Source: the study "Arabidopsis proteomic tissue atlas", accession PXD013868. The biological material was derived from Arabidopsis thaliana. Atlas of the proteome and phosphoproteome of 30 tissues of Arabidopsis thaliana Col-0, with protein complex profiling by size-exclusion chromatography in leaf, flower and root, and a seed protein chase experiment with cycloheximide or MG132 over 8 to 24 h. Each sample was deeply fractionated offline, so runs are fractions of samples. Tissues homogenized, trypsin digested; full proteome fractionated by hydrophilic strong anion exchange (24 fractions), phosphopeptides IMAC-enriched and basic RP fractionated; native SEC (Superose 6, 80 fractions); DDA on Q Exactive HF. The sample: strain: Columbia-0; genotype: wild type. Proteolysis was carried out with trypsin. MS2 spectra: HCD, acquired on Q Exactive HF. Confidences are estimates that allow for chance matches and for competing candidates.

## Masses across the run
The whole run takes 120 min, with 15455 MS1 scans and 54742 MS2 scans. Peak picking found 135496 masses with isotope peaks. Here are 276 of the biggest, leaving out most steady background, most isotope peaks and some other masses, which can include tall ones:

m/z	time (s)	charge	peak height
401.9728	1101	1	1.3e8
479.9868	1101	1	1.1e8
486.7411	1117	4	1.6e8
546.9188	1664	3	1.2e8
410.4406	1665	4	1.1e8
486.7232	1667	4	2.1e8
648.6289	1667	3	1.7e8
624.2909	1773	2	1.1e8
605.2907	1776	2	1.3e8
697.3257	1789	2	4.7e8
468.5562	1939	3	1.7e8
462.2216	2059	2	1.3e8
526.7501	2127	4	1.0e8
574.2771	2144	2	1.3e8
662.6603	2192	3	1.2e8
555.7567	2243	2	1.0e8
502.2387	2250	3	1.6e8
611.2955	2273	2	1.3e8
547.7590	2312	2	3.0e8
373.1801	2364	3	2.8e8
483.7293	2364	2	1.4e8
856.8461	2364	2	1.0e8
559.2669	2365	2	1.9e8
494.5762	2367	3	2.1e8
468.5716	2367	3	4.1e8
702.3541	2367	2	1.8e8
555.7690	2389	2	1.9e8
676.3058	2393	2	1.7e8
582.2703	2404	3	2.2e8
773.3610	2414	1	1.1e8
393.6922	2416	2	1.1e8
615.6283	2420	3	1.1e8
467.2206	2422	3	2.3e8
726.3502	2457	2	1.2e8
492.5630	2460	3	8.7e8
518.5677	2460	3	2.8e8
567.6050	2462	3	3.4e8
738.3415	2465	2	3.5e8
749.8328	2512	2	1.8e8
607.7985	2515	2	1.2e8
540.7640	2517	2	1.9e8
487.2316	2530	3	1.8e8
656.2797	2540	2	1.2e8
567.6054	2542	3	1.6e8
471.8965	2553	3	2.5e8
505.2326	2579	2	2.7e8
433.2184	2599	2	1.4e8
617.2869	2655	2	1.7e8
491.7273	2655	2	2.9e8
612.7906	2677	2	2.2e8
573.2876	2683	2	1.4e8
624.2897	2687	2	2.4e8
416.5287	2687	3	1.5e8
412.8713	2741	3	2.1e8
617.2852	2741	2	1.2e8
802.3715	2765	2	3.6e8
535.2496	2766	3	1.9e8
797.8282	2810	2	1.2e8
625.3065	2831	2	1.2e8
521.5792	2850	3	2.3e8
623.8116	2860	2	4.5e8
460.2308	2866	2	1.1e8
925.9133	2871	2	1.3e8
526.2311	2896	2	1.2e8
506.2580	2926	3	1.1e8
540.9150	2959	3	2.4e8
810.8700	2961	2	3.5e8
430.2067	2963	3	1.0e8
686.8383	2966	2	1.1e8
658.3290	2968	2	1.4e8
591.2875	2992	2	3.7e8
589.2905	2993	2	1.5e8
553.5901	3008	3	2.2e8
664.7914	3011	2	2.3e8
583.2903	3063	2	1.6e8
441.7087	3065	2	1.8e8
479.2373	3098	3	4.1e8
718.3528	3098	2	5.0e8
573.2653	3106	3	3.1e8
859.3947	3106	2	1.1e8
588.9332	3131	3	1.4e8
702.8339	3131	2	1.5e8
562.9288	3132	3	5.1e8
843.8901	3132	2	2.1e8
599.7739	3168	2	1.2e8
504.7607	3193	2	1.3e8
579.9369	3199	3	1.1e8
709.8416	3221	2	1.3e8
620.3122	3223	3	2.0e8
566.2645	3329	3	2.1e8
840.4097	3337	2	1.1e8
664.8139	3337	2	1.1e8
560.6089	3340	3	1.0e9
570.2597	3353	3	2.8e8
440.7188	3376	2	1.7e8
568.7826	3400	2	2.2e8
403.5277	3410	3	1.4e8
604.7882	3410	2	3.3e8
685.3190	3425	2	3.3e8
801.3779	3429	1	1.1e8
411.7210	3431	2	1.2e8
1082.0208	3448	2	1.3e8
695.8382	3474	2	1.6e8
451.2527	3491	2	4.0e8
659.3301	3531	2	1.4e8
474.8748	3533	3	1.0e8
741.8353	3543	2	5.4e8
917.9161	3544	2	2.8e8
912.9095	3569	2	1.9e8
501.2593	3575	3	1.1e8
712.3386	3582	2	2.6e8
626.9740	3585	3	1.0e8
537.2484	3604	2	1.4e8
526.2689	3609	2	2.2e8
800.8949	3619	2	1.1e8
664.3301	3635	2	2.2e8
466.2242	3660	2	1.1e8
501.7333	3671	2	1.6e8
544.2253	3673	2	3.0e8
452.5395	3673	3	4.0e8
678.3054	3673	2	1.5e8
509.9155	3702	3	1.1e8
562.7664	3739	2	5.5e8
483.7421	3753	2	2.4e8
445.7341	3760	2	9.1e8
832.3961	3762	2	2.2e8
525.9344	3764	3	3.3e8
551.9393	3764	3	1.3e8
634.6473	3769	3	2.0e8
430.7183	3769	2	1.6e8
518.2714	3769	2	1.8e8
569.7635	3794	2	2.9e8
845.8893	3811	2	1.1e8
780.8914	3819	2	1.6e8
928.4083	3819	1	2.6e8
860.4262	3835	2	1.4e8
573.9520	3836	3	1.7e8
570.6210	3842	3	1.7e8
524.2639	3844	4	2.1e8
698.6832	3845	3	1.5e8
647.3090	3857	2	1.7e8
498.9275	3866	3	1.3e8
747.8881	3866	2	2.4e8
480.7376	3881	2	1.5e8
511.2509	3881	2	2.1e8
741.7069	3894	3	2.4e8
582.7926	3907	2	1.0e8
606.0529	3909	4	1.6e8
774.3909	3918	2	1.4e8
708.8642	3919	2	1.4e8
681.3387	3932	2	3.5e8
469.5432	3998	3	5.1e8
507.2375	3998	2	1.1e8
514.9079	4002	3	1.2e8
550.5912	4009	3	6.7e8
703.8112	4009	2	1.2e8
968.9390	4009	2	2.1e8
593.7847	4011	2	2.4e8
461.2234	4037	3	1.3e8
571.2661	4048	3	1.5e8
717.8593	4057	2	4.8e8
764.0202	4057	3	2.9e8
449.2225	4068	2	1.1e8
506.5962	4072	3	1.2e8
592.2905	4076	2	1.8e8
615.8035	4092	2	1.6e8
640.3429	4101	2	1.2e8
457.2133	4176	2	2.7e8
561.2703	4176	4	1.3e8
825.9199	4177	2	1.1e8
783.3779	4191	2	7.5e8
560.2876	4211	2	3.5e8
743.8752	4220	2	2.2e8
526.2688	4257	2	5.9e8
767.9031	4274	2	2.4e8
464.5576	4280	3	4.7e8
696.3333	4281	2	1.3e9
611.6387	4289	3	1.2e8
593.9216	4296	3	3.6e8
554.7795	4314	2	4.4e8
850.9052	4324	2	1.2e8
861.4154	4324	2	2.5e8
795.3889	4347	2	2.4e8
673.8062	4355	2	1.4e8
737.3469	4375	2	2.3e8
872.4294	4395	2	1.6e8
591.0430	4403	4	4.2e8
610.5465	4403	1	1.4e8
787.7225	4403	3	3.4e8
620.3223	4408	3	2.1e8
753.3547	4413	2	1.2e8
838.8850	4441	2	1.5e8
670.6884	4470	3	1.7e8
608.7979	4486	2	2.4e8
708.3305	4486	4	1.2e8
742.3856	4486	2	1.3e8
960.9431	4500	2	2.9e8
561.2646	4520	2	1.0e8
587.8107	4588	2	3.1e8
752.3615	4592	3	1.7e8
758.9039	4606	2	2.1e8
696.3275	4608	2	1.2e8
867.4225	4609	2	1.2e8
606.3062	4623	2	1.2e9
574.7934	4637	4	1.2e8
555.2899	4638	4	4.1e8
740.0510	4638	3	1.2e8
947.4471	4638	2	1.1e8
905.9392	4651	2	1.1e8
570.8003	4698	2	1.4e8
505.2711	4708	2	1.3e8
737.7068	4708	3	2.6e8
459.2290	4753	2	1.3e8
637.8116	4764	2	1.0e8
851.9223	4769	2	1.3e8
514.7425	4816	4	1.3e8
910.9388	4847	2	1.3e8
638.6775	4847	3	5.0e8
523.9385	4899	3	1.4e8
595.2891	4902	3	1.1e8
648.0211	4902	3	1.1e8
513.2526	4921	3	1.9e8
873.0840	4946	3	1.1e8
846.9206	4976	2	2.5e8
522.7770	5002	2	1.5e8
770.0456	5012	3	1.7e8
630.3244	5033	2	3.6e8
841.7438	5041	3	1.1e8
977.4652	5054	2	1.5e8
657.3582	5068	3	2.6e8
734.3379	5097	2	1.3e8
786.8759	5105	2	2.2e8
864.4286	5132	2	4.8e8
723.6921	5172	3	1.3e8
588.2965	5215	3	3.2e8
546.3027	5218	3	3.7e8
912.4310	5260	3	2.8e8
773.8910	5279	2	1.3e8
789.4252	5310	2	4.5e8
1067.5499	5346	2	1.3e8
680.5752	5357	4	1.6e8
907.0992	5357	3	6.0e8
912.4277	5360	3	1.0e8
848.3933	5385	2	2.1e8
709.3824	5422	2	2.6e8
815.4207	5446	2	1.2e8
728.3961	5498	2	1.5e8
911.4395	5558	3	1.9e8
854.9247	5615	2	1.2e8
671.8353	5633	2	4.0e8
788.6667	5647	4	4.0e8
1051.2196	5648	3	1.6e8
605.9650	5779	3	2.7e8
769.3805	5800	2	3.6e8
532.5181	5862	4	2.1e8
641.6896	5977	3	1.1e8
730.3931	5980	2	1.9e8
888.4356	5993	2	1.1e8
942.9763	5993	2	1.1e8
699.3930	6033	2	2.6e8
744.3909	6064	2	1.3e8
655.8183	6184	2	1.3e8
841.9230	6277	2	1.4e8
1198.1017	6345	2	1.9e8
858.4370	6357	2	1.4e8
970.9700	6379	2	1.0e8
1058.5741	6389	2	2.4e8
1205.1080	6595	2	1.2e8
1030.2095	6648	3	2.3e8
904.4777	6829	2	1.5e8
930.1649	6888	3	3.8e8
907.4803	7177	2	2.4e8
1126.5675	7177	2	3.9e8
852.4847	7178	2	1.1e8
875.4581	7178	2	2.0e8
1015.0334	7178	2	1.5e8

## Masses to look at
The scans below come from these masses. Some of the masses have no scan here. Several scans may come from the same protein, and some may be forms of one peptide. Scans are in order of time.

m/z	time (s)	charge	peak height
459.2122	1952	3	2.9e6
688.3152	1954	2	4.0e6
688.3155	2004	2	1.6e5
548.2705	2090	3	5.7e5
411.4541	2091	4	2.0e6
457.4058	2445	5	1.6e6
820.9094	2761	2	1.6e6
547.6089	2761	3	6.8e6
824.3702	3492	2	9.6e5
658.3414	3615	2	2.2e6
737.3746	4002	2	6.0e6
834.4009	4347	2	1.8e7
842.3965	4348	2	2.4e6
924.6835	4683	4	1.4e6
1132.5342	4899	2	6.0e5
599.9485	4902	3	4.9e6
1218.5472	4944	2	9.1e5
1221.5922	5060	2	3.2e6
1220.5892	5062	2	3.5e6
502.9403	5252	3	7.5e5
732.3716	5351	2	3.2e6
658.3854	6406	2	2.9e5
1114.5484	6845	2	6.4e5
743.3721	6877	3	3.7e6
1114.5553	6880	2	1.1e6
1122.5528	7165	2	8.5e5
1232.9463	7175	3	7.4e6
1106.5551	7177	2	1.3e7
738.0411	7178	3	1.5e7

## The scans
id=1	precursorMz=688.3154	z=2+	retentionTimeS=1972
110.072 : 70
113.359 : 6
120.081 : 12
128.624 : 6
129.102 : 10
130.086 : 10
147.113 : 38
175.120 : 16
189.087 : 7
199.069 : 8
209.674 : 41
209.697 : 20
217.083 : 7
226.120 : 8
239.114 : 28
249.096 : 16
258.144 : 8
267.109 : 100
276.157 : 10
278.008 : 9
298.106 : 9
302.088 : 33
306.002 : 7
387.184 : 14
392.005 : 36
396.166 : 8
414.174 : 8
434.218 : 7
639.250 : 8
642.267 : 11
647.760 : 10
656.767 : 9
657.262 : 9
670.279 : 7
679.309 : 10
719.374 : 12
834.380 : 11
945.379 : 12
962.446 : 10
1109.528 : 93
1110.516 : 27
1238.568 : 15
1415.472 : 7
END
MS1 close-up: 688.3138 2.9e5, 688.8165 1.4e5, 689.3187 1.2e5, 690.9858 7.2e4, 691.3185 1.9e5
Leading candidate: HEFQDESSIQR
Probability: 99%
Peaks accounted for: 110.072: imm(H), 120.081: imm(F), 175.120: y1, 189.087: internal ES-CO, 199.069: internal ES-H2O, 217.083: internal ES, 239.114: a2, 249.096: b2-H2O, 267.109: b2, 396.166: b3-H2O, 414.174: b3, 639.250: b5-H2O, 657.262: b5, 679.309: p-H2O^2+, 719.374: y6, 834.380: y7, 962.446: y8, 1109.528: y9, 1238.568: y10

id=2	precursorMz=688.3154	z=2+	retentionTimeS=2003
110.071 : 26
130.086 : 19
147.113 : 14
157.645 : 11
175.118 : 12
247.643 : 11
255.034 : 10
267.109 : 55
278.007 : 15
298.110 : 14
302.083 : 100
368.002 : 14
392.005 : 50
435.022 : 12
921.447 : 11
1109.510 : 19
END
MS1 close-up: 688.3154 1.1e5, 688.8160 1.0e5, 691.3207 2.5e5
Same precursor as scan 1. Recurring here: scan 1's b2, y1 and y9.
Leading candidate: HEFQDESSIQR
Probability: 60%
Alternatives: anything else (confidence 40%)
Peaks accounted for: 110.071: imm(H), 175.118: y1, 267.109: b2, 1109.510: y9

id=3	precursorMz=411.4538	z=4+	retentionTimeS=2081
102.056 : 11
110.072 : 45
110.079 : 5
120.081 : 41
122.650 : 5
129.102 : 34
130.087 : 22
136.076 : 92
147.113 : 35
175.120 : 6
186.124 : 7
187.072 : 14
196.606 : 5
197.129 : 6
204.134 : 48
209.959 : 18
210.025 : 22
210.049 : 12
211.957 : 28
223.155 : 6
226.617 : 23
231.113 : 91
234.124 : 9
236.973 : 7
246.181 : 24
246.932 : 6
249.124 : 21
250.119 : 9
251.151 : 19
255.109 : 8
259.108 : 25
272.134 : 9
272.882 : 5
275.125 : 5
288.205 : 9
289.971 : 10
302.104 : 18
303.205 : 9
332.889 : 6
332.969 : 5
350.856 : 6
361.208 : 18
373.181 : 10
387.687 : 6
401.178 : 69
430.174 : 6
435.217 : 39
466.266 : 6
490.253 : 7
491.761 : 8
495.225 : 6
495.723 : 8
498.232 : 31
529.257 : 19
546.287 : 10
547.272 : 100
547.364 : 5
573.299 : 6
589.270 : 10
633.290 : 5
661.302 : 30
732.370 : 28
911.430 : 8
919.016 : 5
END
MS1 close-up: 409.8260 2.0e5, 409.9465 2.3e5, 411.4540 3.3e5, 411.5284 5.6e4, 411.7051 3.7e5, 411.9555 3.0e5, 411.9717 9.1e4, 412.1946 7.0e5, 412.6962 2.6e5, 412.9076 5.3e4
Leading candidate: DREPYLHHEYVGK
Probability: 99%
Peaks accounted for: 102.056: imm(E), 110.072: imm(H), 129.102: y1-H2O, 130.087: y1-NH3, 136.076: imm(Y), 147.113: y1, 186.124: y2-H2O, 204.134: y2, 223.155: internal LH-CO, 251.151: internal LH, 255.109: b2-NH3, 272.134: b2, 275.125: internal HH, 303.205: y3, 373.181: a3, 387.687: b6^2+, 401.178: b3, 430.174: internal HEY, 435.217: y7^2+, 466.266: y4, 491.761: y8^2+, 498.232: b4, 573.299: y9^2+, 589.270: b9^2+, 661.302: b5, 732.370: y6, 911.430: b7

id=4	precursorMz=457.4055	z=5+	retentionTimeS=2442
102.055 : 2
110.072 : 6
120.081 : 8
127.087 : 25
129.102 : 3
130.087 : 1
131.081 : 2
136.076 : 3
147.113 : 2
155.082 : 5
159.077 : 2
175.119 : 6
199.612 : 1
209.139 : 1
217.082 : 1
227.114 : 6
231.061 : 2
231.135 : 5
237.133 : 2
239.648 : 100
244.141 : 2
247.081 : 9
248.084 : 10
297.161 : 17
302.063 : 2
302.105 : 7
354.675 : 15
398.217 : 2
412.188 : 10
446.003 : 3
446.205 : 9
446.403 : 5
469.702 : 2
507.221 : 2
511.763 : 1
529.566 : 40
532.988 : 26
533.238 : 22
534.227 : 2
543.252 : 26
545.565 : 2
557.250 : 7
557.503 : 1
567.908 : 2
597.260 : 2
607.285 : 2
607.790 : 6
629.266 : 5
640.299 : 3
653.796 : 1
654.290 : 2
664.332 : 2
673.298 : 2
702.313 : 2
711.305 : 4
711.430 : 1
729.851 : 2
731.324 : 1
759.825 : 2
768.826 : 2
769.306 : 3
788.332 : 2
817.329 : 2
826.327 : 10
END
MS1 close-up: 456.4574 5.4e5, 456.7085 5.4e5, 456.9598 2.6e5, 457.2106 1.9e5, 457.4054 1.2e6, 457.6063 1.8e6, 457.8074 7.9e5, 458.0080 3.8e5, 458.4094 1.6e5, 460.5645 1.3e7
Leading candidate: GPSRPSDSRFEEDDDDFRR
Probability: 99%
Peaks accounted for: 102.055: imm(E), 120.081: imm(F), 127.087: a2, 155.082: b2, 175.119: y1, 199.612: b4^2+, 231.061: internal DD, 231.135: y3-NH3^2+, 239.648: y3^2+, 244.141: internal SR, 297.161: y4^2+, 354.675: y5^2+, 398.217: b4, 412.188: y6^2+, 446.003: y18^5+, 469.702: y7^2+, 529.566: y12^3+, 534.227: y8^2+, 543.252: internal PSDSR, 567.908: y13^3+, 629.266: y15^3+, 788.332: b14^2+

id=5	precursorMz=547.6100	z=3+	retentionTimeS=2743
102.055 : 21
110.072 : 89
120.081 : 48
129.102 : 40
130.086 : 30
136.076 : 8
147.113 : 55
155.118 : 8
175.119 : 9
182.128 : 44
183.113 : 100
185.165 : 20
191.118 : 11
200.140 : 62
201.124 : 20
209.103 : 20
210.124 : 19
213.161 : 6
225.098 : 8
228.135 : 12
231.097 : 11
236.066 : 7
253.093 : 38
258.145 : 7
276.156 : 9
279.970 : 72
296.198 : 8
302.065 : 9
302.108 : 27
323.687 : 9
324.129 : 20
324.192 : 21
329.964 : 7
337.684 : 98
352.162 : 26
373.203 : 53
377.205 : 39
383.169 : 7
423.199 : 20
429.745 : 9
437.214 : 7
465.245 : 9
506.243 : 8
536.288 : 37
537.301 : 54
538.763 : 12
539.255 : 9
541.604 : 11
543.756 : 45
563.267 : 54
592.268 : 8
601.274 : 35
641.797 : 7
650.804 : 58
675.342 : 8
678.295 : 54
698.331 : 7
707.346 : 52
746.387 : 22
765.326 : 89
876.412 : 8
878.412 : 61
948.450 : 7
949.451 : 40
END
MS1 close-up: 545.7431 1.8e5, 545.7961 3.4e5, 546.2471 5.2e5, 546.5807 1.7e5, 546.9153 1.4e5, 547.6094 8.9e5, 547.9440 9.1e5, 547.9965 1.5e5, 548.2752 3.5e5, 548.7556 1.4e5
Leading candidate: QVIVDHALSN(deam)GETEK
Probability: 99%
Peaks accounted for: 102.055: imm(E), 110.072: imm(H), 129.102: y1-H2O, 130.086: y1-NH3, 147.113: y1, 183.113: internal LS-H2O, 185.165: internal VI-CO, 200.140: a2, 201.124: internal LS, 209.103: internal HA, 210.124: b2-H2O, 213.161: internal VI, 225.098: internal DH-CO, 228.135: b2, 231.097: internal ET, 253.093: internal DH, 258.145: y2-H2O, 276.156: y2, 324.129: internal DHA, 324.192: b3-NH3, 337.684: b6-H2O^2+, 352.162: internal VDH, 373.203: b7-H2O^2+, 377.205: y3, 383.169: y7^2+, 423.199: internal VDHA, 429.745: b8-H2O^2+, 437.214: internal DHAL, 465.245: internal IVDH, 506.243: y4, 537.301: b5-H2O, 541.604: p-H2O^3+, 543.756: y10^2+, 563.267: y5, 592.268: y11-H2O^2+, 601.274: y11^2+, 641.797: y12-H2O^2+, 650.804: y12^2+, 675.342: b6-NH3, 678.295: y6, 707.346: y13^2+, 746.387: b7-NH3, 765.326: y7, 878.412: y8, 949.451: y9

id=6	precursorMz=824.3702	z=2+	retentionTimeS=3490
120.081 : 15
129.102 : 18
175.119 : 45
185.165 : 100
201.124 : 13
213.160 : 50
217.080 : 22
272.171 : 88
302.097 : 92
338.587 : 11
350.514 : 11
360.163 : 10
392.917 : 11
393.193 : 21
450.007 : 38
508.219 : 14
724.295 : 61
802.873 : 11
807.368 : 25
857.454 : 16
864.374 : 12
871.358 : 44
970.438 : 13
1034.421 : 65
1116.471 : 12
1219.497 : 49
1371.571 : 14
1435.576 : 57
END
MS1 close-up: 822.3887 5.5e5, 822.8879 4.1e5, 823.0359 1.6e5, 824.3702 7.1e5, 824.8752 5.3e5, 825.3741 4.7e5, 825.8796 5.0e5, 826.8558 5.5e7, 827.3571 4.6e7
Leading candidate: LVSEGQYFSEDAM(ox)R
Probability: 99%
Peaks accounted for: 120.081: imm(F), 175.119: y1, 185.165: a2, 213.160: b2, 217.080: internal SE, 393.193: y3, 508.219: y4, 724.295: y6, 807.368: y7-CH4SO, 871.358: y7, 1034.421: y8, 1219.497: y10, 1435.576: y12

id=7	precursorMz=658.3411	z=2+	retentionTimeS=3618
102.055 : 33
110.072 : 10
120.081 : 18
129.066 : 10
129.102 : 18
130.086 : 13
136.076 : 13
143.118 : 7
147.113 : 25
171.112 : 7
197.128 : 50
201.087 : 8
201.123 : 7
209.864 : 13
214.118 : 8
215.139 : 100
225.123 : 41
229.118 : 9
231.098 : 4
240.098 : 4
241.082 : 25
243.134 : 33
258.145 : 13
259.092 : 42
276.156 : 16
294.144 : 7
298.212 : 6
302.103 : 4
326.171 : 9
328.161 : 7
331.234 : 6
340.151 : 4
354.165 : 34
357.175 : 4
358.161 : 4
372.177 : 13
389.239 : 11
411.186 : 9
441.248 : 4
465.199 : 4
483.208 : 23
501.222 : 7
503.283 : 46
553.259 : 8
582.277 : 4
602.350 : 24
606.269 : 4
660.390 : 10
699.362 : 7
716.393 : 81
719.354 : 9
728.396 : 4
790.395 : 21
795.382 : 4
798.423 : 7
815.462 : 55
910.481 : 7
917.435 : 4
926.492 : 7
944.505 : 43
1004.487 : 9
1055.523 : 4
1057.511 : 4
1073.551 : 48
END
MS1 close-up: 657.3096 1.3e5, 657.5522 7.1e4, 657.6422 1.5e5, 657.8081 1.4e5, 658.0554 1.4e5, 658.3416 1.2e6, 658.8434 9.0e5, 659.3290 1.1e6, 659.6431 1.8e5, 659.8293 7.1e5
Leading candidate: ELEEVNVNIEK
Probability: 99%
Peaks accounted for: 102.055: a1, 129.102: y1-H2O, 130.086: y1-NH3, 147.113: y1, 201.123: internal EV-CO, 214.118: internal VN, 215.139: a2, 225.123: b2-H2O, 229.118: internal EV, 231.098: internal EE-CO, 241.082: internal EE-H2O, 243.134: b2, 258.145: y2-H2O, 259.092: internal EE, 276.156: y2, 328.161: internal NVN, 340.151: internal EEV-H2O, 354.165: b3-H2O, 357.175: internal NIE, 358.161: internal EEV, 372.177: b3, 389.239: y3, 441.248: internal NVNI, 483.208: b4-H2O, 501.222: b4, 503.283: y4, 582.277: b5-H2O, 602.350: y5, 699.362: y6-NH3, 716.393: y6, 795.382: b7-H2O, 815.462: y7, 926.492: y8-H2O, 944.505: y8, 1073.551: y9
Looks chimeric with: EALDVAITDENK [z=2] - 201.087: b2, 606.269: y5, 719.354: y6, 790.395: y7, 1004.487: y9, 1057.511: b10

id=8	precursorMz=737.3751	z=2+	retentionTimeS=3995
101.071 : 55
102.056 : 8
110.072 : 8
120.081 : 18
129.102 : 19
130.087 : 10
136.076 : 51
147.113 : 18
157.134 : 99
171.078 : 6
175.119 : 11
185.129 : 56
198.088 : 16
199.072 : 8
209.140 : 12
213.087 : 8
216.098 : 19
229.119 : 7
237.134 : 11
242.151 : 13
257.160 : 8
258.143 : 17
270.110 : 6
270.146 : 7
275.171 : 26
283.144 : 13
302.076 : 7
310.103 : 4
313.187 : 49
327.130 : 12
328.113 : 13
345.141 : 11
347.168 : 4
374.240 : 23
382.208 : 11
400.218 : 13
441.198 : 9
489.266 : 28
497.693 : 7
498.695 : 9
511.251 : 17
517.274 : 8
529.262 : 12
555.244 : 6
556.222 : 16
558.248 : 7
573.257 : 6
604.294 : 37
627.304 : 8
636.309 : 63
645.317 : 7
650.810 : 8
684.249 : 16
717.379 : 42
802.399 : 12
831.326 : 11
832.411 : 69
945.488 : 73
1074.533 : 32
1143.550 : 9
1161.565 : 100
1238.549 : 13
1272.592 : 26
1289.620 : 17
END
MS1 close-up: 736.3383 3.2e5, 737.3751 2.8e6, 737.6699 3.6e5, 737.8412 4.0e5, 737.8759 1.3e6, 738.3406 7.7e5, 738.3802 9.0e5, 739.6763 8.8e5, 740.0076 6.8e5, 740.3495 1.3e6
Leading candidate: AIQSELDLDDVQK
Probability: 99%
Peaks accounted for: 101.071: imm(Q), 102.056: imm(E), 129.102: y1-H2O, 130.087: y1-NH3, 147.113: y1, 157.134: a2, 185.129: b2, 198.088: internal QS-H2O, 216.098: internal QS, 229.119: internal LD, 242.151: internal IQ, 257.160: y2-H2O, 258.143: y2-NH3, 275.171: y2, 313.187: b3, 327.130: internal QSE-H2O, 345.141: internal QSE, 374.240: y3, 382.208: b4-H2O, 400.218: b4, 489.266: y4, 511.251: b5-H2O, 529.262: b5, 604.294: y5, 636.309: y11-H2O^2+, 645.317: y11^2+, 717.379: y6, 832.411: y7, 945.488: y8, 1074.533: y9, 1143.550: y10-H2O, 1161.565: y10, 1272.592: y11-NH3, 1289.620: y11

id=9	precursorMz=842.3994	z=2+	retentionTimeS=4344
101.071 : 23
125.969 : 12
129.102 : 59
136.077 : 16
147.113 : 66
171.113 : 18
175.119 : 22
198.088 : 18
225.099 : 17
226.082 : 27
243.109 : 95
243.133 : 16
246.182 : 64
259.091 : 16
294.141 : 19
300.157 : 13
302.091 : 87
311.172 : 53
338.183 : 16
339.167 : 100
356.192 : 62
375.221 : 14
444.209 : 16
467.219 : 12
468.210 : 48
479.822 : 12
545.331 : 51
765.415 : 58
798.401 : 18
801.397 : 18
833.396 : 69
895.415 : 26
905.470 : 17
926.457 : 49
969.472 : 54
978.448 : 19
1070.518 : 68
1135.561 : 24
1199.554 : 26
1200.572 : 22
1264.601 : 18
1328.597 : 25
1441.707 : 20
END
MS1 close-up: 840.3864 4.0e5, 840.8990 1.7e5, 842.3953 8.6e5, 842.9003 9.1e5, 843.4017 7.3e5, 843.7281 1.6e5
Leading candidate: QNLEETGM(ox)GYGLEVK
Probability: 99%
Peaks accounted for: 101.071: a1, 129.102: y1-H2O, 136.077: imm(Y), 147.113: y1, 171.113: internal GL, 225.099: b2-H2O, 226.082: b2-NH3, 243.109: b2, 243.133: internal LE, 246.182: y2, 259.091: internal EE, 300.157: internal GLE, 338.183: b3-H2O, 339.167: b3-NH3, 356.192: b3, 375.221: y3, 468.210: b4-NH3, 545.331: y5, 765.415: y7, 833.396: p-H2O^2+, 895.415: y8-NH3, 905.470: y9-CH4SO, 969.472: y9, 1070.518: y10, 1135.561: y11-CH4SO, 1199.554: y11, 1264.601: y12-CH4SO, 1328.597: y12

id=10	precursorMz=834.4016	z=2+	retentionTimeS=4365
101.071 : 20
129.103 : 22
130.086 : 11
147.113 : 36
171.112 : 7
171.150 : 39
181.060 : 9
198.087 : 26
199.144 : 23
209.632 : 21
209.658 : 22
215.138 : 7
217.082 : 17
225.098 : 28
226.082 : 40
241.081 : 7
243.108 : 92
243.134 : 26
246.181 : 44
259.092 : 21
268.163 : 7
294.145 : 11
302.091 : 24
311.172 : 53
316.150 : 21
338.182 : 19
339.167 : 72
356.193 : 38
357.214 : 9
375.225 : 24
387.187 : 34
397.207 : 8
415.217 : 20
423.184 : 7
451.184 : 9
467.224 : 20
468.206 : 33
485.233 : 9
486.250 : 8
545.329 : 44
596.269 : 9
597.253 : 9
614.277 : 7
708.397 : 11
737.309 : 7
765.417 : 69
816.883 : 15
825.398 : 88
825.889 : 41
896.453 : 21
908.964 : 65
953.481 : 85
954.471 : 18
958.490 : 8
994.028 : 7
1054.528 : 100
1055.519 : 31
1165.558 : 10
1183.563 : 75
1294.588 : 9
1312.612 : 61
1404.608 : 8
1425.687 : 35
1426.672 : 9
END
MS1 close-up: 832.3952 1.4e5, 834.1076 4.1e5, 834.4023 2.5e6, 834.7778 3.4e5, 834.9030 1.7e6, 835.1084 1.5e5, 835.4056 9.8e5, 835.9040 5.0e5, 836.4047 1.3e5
Relative to scan 9, this peptide measures about 16.00 Da lighter. The peaks in common include scan 9's b2, b3, y1, y2, y3, y5 and y7. Shifted by that mass: scan 9's y9 to 953.481, y10 to 1054.528, y11 to 1183.563, y12 to 1312.612.
Leading candidate: QNLEETGMGYGLEVK
Probability: 99%
Peaks accounted for: 101.071: a1, 129.103: y1-H2O, 130.086: y1-NH3, 147.113: y1, 171.112: internal GL, 215.138: internal LE-CO, 225.098: b2-H2O, 226.082: b2-NH3, 241.081: internal EE-H2O, 243.108: b2, 243.134: internal LE, 246.181: y2, 259.092: internal EE, 338.182: b3-H2O, 339.167: b3-NH3, 356.193: b3, 357.214: y3-H2O, 375.225: y3, 467.224: b4-H2O, 468.206: b4-NH3, 485.233: b4, 545.329: y5, 596.269: b5-H2O, 597.253: b5-NH3, 614.277: b5, 708.397: y6, 765.417: y7, 825.398: p-H2O^2+, 825.889: p-NH3^2+, 896.453: y8, 953.481: y9, 1054.528: y10, 1165.558: y11-H2O, 1183.563: y11, 1294.588: y12-H2O, 1312.612: y12, 1404.608: b13-H2O, 1425.687: y13

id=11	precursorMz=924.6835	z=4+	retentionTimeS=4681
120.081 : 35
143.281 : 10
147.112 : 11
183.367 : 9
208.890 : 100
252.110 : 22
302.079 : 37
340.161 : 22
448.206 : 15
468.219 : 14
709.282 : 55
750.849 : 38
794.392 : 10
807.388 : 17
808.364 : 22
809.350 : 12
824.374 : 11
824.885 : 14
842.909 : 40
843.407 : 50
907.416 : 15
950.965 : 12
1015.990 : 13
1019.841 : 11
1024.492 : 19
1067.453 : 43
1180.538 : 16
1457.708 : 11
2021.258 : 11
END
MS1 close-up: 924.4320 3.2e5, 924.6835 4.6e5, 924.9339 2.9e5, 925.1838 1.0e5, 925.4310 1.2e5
Leading candidate: NHLEIDAHAGNVNDLAFSQPNQQLC(cam)VVTC(cam)GEDK as its M+2 isotope
Probability: 80%
Alternatives: anything else (confidence 20%)
Peaks accounted for: 120.081: imm(F), 147.112: y1, 252.110: b2, 340.161: internal QPN, 448.206: y4, 468.219: internal QPNQ, 709.282: y6, 750.849: b14^2+, 807.388: b15^2+, 808.364: y7, 824.374: y14^2+, 842.909: b16^2+, 843.407: b16^2+ isotope, 907.416: y8, 950.965: b18-H2O^2+, 1067.453: y9, 1180.538: y10

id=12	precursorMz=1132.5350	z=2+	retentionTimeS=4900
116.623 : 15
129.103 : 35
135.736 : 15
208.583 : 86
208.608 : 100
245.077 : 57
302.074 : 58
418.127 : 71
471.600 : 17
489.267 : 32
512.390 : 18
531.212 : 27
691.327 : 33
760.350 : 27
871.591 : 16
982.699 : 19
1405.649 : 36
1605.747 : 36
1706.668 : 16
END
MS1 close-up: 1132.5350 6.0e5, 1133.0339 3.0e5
Leading candidate: (ac)-MEDLKTVEASDNVVSDNVEK
Probability: 90%
Peaks accounted for: 129.103: y1-H2O, 418.127: b3, 489.267: y4, 531.212: b4, 691.327: y6, 760.350: b6, 1405.649: y13, 1605.747: y15

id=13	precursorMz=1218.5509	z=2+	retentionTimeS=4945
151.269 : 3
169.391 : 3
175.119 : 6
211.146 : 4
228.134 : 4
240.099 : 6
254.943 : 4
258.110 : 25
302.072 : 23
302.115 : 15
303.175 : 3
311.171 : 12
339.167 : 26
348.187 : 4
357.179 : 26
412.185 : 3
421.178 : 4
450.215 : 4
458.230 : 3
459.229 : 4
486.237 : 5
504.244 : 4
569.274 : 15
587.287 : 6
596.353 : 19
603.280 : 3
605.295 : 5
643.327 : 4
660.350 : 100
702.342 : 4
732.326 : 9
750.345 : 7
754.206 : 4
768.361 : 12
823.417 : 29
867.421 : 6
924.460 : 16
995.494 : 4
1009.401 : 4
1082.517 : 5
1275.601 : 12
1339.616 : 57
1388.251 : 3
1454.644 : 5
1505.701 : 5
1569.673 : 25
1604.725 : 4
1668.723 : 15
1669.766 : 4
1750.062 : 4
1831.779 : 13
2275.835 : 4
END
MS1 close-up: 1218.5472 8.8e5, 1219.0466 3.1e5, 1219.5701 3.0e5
Leading candidate: EQVFTYVDDPC(cam)SATYPLM(ox)QR
Probability: 99%
Peaks accounted for: 175.119: y1, 211.146: internal PL, 228.134: internal QV, 240.099: b2-H2O, 258.110: b2, 303.175: y2, 339.167: b3-H2O, 357.179: b3, 412.185: internal FTY, 450.215: y3, 486.237: b4-H2O, 504.244: b4, 587.287: b5-H2O, 596.353: y5-CH4SO, 605.295: b5, 643.327: y5-NH3, 660.350: y5, 750.345: b6-H2O, 768.361: b6, 823.417: y6, 867.421: b7, 924.460: y7, 995.494: y8, 1082.517: y9, 1339.616: y11, 1454.644: y12, 1569.673: y13, 1668.723: y14, 1831.779: y15

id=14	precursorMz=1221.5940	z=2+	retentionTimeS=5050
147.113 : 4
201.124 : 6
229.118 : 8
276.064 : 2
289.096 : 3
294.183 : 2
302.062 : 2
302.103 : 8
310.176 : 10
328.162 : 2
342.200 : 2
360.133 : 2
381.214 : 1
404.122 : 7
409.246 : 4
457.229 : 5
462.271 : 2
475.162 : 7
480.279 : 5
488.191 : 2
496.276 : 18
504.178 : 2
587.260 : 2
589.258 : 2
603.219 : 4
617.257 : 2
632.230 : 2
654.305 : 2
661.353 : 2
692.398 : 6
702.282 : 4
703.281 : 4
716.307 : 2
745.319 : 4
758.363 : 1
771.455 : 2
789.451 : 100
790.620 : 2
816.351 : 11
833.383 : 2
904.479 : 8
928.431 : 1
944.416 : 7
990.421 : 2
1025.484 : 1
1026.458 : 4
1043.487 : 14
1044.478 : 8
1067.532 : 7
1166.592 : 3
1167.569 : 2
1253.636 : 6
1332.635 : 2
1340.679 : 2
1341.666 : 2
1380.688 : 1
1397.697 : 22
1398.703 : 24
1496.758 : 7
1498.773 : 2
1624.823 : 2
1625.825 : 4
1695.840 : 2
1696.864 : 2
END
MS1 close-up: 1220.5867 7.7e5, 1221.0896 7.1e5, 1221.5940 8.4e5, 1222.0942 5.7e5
Leading candidate: DLIDC(cam)QAQVGSSVYDPPVSVYK as its M+2 isotope
Probability: 99%
Peaks accounted for: 147.113: y1, 201.124: a2, 229.118: b2, 276.064: internal DC(cam), 289.096: internal C(cam)Q, 294.183: internal PPV, 310.176: y2, 328.162: internal QAQ, 342.200: b3, 360.133: internal C(cam)QA, 381.214: internal PPVS, 404.122: internal DC(cam)Q, 409.246: y3, 457.229: b4, 475.162: internal DC(cam)QA, 480.279: internal PPVSV, 488.191: internal C(cam)QAQ, 496.276: y4, 617.257: b5, 692.398: y6, 745.319: b6, 789.451: y7, 816.351: b7, 904.479: y8, 944.416: b8, 1025.484: b9-H2O, 1026.458: b9-NH3, 1043.487: b9, 1067.532: y9, 1253.636: y11, 1340.679: y12, 1380.688: y13-NH3, 1397.697: y13, 1398.703: y13 isotope, 1496.758: y14, 1624.823: y15, 1625.825: y15 isotope, 1695.840: y16

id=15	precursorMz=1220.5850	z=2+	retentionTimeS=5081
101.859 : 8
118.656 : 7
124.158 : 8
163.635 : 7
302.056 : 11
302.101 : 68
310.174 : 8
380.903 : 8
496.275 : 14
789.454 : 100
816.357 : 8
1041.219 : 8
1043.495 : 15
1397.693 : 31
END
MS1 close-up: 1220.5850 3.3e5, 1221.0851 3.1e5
Leading candidate: DLIDC(cam)QAQVGSSVYDPPVSVYK
Probability: 60%
Alternatives: anything else (confidence 40%)
Peaks accounted for: 310.174: y2, 496.275: y4, 789.454: y7, 816.357: b7, 1043.495: b9, 1397.693: y13

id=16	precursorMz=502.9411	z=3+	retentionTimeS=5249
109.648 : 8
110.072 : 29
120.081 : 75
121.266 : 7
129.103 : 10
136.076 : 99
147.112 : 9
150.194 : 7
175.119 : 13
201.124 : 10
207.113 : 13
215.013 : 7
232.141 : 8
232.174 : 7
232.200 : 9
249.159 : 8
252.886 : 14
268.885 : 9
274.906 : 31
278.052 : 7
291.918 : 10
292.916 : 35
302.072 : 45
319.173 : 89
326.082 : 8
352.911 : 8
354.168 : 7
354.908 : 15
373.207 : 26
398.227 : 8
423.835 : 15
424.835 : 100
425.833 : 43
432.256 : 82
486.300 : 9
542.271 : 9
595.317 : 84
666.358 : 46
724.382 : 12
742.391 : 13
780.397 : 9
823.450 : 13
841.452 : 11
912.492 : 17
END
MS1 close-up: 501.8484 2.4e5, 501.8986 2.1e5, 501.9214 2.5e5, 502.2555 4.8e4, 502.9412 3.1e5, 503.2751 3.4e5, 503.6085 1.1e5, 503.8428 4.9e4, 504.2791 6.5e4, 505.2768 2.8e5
Leading candidate: FSLHGLSVAYLSGR
Probability: 99%
Peaks accounted for: 110.072: imm(H), 120.081: imm(F), 136.076: imm(Y), 175.119: y1, 201.124: internal SL, 207.113: a2, 232.141: y2, 319.173: y3, 432.256: y4, 542.271: b5, 595.317: y5, 666.358: y6, 724.382: b7-H2O, 742.391: b7, 823.450: b8-H2O, 841.452: b8, 912.492: b9

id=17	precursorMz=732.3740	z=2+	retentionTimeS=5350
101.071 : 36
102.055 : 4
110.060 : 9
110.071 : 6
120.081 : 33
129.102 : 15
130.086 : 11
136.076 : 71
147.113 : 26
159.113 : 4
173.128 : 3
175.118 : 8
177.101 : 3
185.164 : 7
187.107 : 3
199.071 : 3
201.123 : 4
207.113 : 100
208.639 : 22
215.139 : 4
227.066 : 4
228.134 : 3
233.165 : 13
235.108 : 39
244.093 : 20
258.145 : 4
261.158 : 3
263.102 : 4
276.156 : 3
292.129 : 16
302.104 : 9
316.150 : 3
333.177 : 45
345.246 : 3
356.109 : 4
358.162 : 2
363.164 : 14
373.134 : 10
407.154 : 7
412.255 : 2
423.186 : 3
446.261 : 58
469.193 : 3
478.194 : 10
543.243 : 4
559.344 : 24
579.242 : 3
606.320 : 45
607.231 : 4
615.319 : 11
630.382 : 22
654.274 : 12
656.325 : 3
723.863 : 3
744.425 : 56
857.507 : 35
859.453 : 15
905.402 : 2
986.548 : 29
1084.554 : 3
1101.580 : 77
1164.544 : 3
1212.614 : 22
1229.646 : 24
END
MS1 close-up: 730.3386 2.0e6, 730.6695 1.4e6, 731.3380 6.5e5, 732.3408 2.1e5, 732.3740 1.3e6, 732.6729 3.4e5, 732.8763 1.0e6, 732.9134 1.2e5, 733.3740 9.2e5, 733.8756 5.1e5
Leading candidate: AYQDELNAILGEK
Probability: 99%
Peaks accounted for: 101.071: imm(Q), 102.055: imm(E), 129.102: y1-H2O, 130.086: y1-NH3, 136.076: imm(Y), 147.113: y1, 207.113: a2, 228.134: internal LN, 235.108: b2, 244.093: internal QD, 258.145: y2-H2O, 276.156: y2, 292.129: internal YQ, 316.150: y3-NH3, 333.177: y3, 358.162: internal DEL, 363.164: b3, 373.134: internal QDE, 407.154: internal YQD, 412.255: internal LNAI, 446.261: y4, 478.194: b4, 559.344: y5, 579.242: a5, 606.320: y11-H2O^2+, 607.231: b5, 615.319: y11^2+, 630.382: y6, 723.863: p-NH3^2+, 744.425: y7, 857.507: y8, 905.402: b8, 986.548: y9, 1084.554: y10-NH3, 1101.580: y10, 1212.614: y11-NH3, 1229.646: y11

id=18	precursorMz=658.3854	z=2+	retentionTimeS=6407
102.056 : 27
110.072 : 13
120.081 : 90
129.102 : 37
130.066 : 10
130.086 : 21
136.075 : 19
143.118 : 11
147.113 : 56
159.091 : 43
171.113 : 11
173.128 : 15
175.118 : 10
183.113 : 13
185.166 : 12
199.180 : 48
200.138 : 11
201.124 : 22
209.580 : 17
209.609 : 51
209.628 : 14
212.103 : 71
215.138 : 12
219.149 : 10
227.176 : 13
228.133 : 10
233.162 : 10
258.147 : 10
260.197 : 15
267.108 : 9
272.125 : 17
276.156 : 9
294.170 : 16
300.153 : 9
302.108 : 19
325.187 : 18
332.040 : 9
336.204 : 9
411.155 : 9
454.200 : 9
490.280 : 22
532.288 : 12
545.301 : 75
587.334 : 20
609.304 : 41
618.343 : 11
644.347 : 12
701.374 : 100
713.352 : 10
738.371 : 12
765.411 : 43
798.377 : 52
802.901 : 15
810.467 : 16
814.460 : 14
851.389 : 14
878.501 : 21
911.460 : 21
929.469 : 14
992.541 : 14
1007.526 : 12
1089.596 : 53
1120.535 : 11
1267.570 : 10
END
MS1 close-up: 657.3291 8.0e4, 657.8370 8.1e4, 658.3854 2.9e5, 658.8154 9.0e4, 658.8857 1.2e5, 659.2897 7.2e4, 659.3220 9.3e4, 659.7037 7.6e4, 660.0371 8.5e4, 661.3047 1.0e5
Leading candidate: LLPNIFSLAAEK
Probability: 99%
Peaks accounted for: 102.056: imm(E), 120.081: imm(F), 129.102: y1-H2O, 130.086: y1-NH3, 147.113: y1, 199.180: a2, 227.176: b2, 258.147: y2-H2O, 272.125: internal AAE, 276.156: y2, 325.187: internal LPN, 545.301: y10^2+, 618.343: y6, 765.411: y7, 878.501: y8, 992.541: y9, 1089.596: y10

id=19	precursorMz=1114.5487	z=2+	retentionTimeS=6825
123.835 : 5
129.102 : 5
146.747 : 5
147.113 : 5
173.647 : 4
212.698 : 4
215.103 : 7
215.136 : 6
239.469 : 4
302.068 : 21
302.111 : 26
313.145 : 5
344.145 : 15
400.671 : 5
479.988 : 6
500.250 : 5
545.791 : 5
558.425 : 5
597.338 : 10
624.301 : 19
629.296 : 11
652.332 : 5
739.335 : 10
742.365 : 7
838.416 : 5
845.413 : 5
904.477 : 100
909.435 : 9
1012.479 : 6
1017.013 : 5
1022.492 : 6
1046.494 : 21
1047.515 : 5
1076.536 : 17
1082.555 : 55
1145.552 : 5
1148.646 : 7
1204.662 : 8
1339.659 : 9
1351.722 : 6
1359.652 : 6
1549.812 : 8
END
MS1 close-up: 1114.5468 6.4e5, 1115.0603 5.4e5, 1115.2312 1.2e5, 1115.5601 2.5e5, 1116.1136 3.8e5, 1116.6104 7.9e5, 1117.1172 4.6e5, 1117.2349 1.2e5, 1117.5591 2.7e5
Leading candidate: AIWEELQNVVHAVDQM(ox)TTK
Probability: 90%
Peaks accounted for: 129.102: y1-H2O, 147.113: y1, 500.250: b4, 624.301: y5, 629.296: b5, 739.335: y6, 909.435: y8, 1022.492: y17^2+, 1046.494: y9, 1082.555: p-CH4SO^2+, 1145.552: y10

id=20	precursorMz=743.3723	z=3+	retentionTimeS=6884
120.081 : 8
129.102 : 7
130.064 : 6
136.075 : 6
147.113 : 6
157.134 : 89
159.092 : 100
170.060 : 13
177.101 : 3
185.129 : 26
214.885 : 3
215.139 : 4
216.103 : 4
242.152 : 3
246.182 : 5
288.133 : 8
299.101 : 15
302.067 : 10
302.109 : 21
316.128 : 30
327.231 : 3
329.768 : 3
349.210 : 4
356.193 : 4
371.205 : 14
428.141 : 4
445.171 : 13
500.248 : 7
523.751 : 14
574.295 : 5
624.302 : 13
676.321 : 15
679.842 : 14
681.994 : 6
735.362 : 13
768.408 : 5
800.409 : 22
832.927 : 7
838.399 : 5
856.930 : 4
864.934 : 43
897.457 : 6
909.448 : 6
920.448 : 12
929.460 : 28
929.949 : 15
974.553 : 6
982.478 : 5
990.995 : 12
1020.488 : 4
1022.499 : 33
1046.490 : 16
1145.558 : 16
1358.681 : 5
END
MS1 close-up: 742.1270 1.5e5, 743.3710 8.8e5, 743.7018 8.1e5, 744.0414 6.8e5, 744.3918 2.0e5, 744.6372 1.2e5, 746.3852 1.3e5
Same neutral mass as scan 19, in a different charge state. The peaks in common include scan 19's b4, y1, y5, y8, y9, y10 and y17^2+.
Leading candidate: AIWEELQNVVHAVDQM(ox)TTK
Probability: 99%
Peaks accounted for: 129.102: y1-H2O, 147.113: y1, 157.134: a2, 159.092: imm(W), 185.129: b2, 242.152: internal LQ, 288.133: internal WE-CO, 316.128: internal WE, 349.210: y3, 356.193: internal LQN, 371.205: b3, 445.171: internal WEE, 500.248: b4, 523.751: y9^2+, 624.302: y5, 679.842: y12^2+, 735.362: y13-NH3^2+, 768.408: y14-CH4SO^2+, 800.409: y14^2+, 838.399: y7, 864.934: y15^2+, 897.457: y16-CH4SO^2+, 909.448: y8, 920.448: y16-H2O^2+, 929.460: y16^2+, 982.478: b17-NH3^2+, 990.995: b17^2+, 1022.499: y17^2+, 1046.490: y9, 1145.558: y10, 1358.681: y12

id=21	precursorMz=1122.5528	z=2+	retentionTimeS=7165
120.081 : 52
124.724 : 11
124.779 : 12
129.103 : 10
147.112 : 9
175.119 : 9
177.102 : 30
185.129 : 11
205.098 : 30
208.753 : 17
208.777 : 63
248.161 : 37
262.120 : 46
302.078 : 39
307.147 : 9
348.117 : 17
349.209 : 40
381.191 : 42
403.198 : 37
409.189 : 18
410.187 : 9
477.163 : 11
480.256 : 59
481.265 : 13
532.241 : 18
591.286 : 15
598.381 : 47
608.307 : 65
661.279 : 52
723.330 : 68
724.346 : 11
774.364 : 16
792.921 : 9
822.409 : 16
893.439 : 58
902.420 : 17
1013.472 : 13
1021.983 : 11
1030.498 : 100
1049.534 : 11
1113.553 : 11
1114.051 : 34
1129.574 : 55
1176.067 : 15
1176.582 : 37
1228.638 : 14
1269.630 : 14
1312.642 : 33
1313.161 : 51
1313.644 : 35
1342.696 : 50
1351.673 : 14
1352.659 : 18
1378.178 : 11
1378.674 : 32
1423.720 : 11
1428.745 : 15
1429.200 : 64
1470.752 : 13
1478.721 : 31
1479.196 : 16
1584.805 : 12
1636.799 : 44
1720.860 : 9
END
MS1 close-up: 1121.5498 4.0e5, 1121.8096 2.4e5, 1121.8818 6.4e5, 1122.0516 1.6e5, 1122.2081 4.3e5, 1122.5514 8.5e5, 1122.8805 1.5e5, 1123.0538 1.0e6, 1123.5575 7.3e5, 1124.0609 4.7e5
Relative to scan 20, the neutral mass is about 16.00 Da heavier. Recurring here: that scan's b2, y1 and y3.
Leading candidate: AIW(diox)EELQNVVHAVDQMTTK
Probability: 90%
Peaks accounted for: 129.103: y1-H2O, 147.112: y1, 185.129: b2, 248.161: y2, 348.117: internal W(diox)E, 349.209: y3, 403.198: b3, 477.163: internal W(diox)EE, 480.256: y4, 532.241: b4, 591.286: y5-NH3, 608.307: y5, 661.279: b5, 723.330: y6, 774.364: b6, 822.409: y7, 893.439: y8, 902.420: b7, 1013.472: y9-NH3, 1021.983: y17-NH3^2+, 1030.498: y9, 1113.553: p-H2O^2+, 1114.051: p-NH3^2+, 1129.574: y10, 1228.638: y11, 1342.696: y12, 1351.673: b11, 1470.752: y13, 1636.799: b14

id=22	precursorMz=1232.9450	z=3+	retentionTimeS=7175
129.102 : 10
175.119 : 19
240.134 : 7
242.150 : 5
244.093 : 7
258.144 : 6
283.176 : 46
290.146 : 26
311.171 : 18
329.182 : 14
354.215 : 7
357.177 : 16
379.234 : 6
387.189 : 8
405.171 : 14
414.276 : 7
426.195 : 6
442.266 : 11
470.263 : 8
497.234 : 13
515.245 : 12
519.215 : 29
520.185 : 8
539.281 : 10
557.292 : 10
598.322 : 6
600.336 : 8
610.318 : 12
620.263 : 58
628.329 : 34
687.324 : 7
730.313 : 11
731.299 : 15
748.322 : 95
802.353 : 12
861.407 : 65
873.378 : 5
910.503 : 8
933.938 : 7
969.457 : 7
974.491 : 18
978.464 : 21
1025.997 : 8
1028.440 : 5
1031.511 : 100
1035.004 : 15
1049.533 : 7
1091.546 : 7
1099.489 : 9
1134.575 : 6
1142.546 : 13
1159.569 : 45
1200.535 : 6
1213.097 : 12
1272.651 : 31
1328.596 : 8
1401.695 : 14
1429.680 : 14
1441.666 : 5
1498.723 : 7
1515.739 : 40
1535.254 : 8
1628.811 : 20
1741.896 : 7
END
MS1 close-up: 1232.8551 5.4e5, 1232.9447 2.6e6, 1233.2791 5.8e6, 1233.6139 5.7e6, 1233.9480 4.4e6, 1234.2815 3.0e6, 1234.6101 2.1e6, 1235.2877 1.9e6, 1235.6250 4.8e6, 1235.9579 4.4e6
Leading candidate: GLSALDAPGKPFC(cam)DPEATGALINELQGLIQTNDDR
Probability: 99%
Peaks accounted for: 175.119: y1, 240.134: b3-H2O, 242.150: internal LQ, 244.093: internal NE, 258.144: b3, 283.176: internal PGK, 290.146: y2, 311.171: b4-H2O, 329.182: b4, 354.215: internal APGK, 357.177: internal INE, 387.189: internal SALD, 405.171: y3, 442.266: b5, 470.263: internal LINE, 519.215: y4, 520.185: internal PFC(cam)D, 539.281: b6-H2O, 557.292: b6, 600.336: a7, 610.318: b7-H2O, 620.263: y5, 628.329: b7, 687.324: internal PGKPFC(cam), 730.313: y6-H2O, 731.299: y6-NH3, 748.322: y6, 861.407: y7, 910.503: b10, 933.938: b19-H2O^2+, 969.457: b20-H2O^2+, 974.491: y8, 978.464: b20^2+, 1025.997: b21-H2O^2+, 1031.511: y9, 1035.004: b21^2+, 1091.546: b22^2+, 1134.575: y21^2+, 1142.546: y10-NH3, 1159.569: y10, 1213.097: b24^2+, 1272.651: y11, 1401.695: y12, 1429.680: b14, 1498.723: y13-NH3, 1515.739: y13, 1535.254: y28^2+, 1628.811: y14, 1741.896: y15

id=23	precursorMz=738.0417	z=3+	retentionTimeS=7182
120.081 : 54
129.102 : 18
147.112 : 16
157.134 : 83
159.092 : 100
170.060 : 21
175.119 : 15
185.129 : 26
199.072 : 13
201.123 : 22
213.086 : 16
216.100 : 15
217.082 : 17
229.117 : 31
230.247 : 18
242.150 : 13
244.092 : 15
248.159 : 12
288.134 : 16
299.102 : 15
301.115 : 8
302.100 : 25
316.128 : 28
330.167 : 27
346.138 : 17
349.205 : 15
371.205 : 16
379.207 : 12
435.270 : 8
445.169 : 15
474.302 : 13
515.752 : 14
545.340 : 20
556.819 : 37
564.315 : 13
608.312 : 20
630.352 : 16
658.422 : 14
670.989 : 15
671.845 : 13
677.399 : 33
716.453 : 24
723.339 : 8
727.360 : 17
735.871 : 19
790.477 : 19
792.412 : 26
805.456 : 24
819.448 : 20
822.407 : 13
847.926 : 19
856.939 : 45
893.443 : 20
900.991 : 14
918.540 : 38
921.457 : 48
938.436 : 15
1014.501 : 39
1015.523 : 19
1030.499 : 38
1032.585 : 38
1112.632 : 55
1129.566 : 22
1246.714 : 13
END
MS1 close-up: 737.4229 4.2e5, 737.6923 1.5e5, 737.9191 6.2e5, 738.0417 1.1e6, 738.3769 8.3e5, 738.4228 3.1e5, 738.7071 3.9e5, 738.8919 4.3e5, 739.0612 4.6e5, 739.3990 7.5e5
Relative to scan 19, the neutral mass is about 15.98 Da lighter. Recurring here: scan 19's y1. Shifted by that mass: scan 19's y5 to 608.312, y6 to 723.339, y8 to 893.443, y9 to 1030.499, y10 to 1129.566.
Leading candidate: AIWEELQNVVHAVDQMTTK
Probability: 99%
Peaks accounted for: 129.102: y1-H2O, 147.112: y1, 157.134: a2, 159.092: imm(W), 185.129: b2, 216.100: internal DQ-CO, 242.150: internal LQ, 244.092: internal DQ, 248.159: y2, 288.134: internal WE-CO, 316.128: internal WE, 349.205: y3, 371.205: b3, 445.169: internal WEE, 515.752: y9^2+, 608.312: y5, 671.845: y12^2+, 723.339: y6, 727.360: y13-NH3^2+, 735.871: y13^2+, 792.412: y14^2+, 822.407: y7, 847.926: y15-H2O^2+, 856.939: y15^2+, 893.443: y8, 921.457: y16^2+, 1014.501: y17^2+, 1030.499: y9, 1129.566: y10

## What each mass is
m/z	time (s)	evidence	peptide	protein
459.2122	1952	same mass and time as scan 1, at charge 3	HEFQDESSIQR	At5g56900
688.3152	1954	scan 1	HEFQDESSIQR	At5g56900
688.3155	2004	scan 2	HEFQDESSIQR (uncertain)	At5g56900, if the peptide is right
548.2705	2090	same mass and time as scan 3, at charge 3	DREPYLHHEYVGK	AT5g47090/K14A3_4 (Q9LTB9)
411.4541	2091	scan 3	DREPYLHHEYVGK	AT5g47090/K14A3_4 (Q9LTB9)
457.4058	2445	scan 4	GPSRPSDSRFEEDDDDFRR	Flowering time control protein FCA (A0A5S9XUY3)
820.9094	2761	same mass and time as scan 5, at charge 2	QVIVDHALSN(deam)GETEK	PAL2
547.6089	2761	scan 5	QVIVDHALSN(deam)GETEK	PAL2
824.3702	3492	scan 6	LVSEGQYFSEDAM(ox)R	AT5g47090/K14A3_4 (Q9LTB9)
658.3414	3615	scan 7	ELEEVNVNIEK	WEB1
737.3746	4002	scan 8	AIQSELDLDDVQK	VPS20.1
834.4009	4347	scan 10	QNLEETGMGYGLEVK	AT5G66420 protein (Q9FJZ7)
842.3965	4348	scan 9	QNLEETGM(ox)GYGLEVK	AT5G66420 protein (Q9FJZ7)
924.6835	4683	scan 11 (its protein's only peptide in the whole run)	NHLEIDAHAGNVNDLAFSQPNQQLC(cam)VVTC(cam)GEDK as its M+2 isotope (uncertain)	TPR4, if the peptide is right (rests on one peptide)
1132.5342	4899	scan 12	(ac)-MEDLKTVEASDNVVSDNVEK	WEB1
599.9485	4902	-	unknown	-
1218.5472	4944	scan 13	EQVFTYVDDPC(cam)SATYPLM(ox)QR	PAL2
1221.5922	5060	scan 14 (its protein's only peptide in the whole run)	DLIDC(cam)QAQVGSSVYDPPVSVYK as its M+2 isotope	hypothetical protein (A0A7G2FLQ7) (rests on one peptide)
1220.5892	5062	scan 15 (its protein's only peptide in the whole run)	DLIDC(cam)QAQVGSSVYDPPVSVYK (uncertain)	hypothetical protein (A0A7G2FLQ7), if the peptide is right (rests on one peptide)
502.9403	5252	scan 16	FSLHGLSVAYLSGR	At5g56900
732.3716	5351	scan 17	AYQDELNAILGEK	VPS20.1
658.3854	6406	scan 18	LLPNIFSLAAEK	At5g56900
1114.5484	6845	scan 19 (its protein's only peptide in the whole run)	AIWEELQNVVHAVDQM(ox)TTK	BOLA4 (rests on one peptide)
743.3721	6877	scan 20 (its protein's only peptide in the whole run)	AIWEELQNVVHAVDQM(ox)TTK	BOLA4 (rests on one peptide)
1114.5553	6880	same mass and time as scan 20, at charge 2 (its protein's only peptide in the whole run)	AIWEELQNVVHAVDQM(ox)TTK	BOLA4 (rests on one peptide)
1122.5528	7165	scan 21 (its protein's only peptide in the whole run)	AIW(diox)EELQNVVHAVDQMTTK	BOLA4 (rests on one peptide)
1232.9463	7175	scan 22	GLSALDAPGKPFC(cam)DPEATGALINELQGLIQTNDDR	AT5G66420 protein (Q9FJZ7)
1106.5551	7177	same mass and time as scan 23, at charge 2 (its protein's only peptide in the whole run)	AIWEELQNVVHAVDQMTTK	BOLA4 (rests on one peptide)
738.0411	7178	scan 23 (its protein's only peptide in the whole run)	AIWEELQNVVHAVDQMTTK	BOLA4 (rests on one peptide)

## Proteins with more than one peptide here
- Scans 1, 16 and 18: 3 peptides of Zinc finger CCCH domain-containing protein 64 (At5g56900, Q84WU9). These scans cover residues 112-125, 360-370 and 485-496 of its 596 residues. Scan 2 may belong here too.
- Scans 3 and 6: 2 peptides of AT5g47090/K14A3_4 (At5g47090, Q9LTB9). These scans cover residues 125-151 of its 310 residues.
- Scans 5 and 13: 2 peptides of Phenylalanine ammonia-lyase 2 (PAL2, P45724). These scans cover residues 574-593 and 596-610 of its 717 residues.
- Scans 7 and 12: 2 peptides of Protein WEAK CHLOROPLAST MOVEMENT UNDER BLUE LIGHT 1 (WEB1, O48724). These scans cover residues 1-20 and 468-478 of its 807 residues.
- Scans 8 and 17: 2 peptides of Vacuolar protein sorting-associated protein 20 homolog 1 (VPS20.1, Q8GXN6). These scans cover residues 111-123 and 133-145 of its 219 residues.
- Scans 9, 10 and 22: 2 peptides of AT5G66420 protein (At5g66420, Q9FJZ7). These scans cover residues 370-404 and 609-623 of its 754 residues.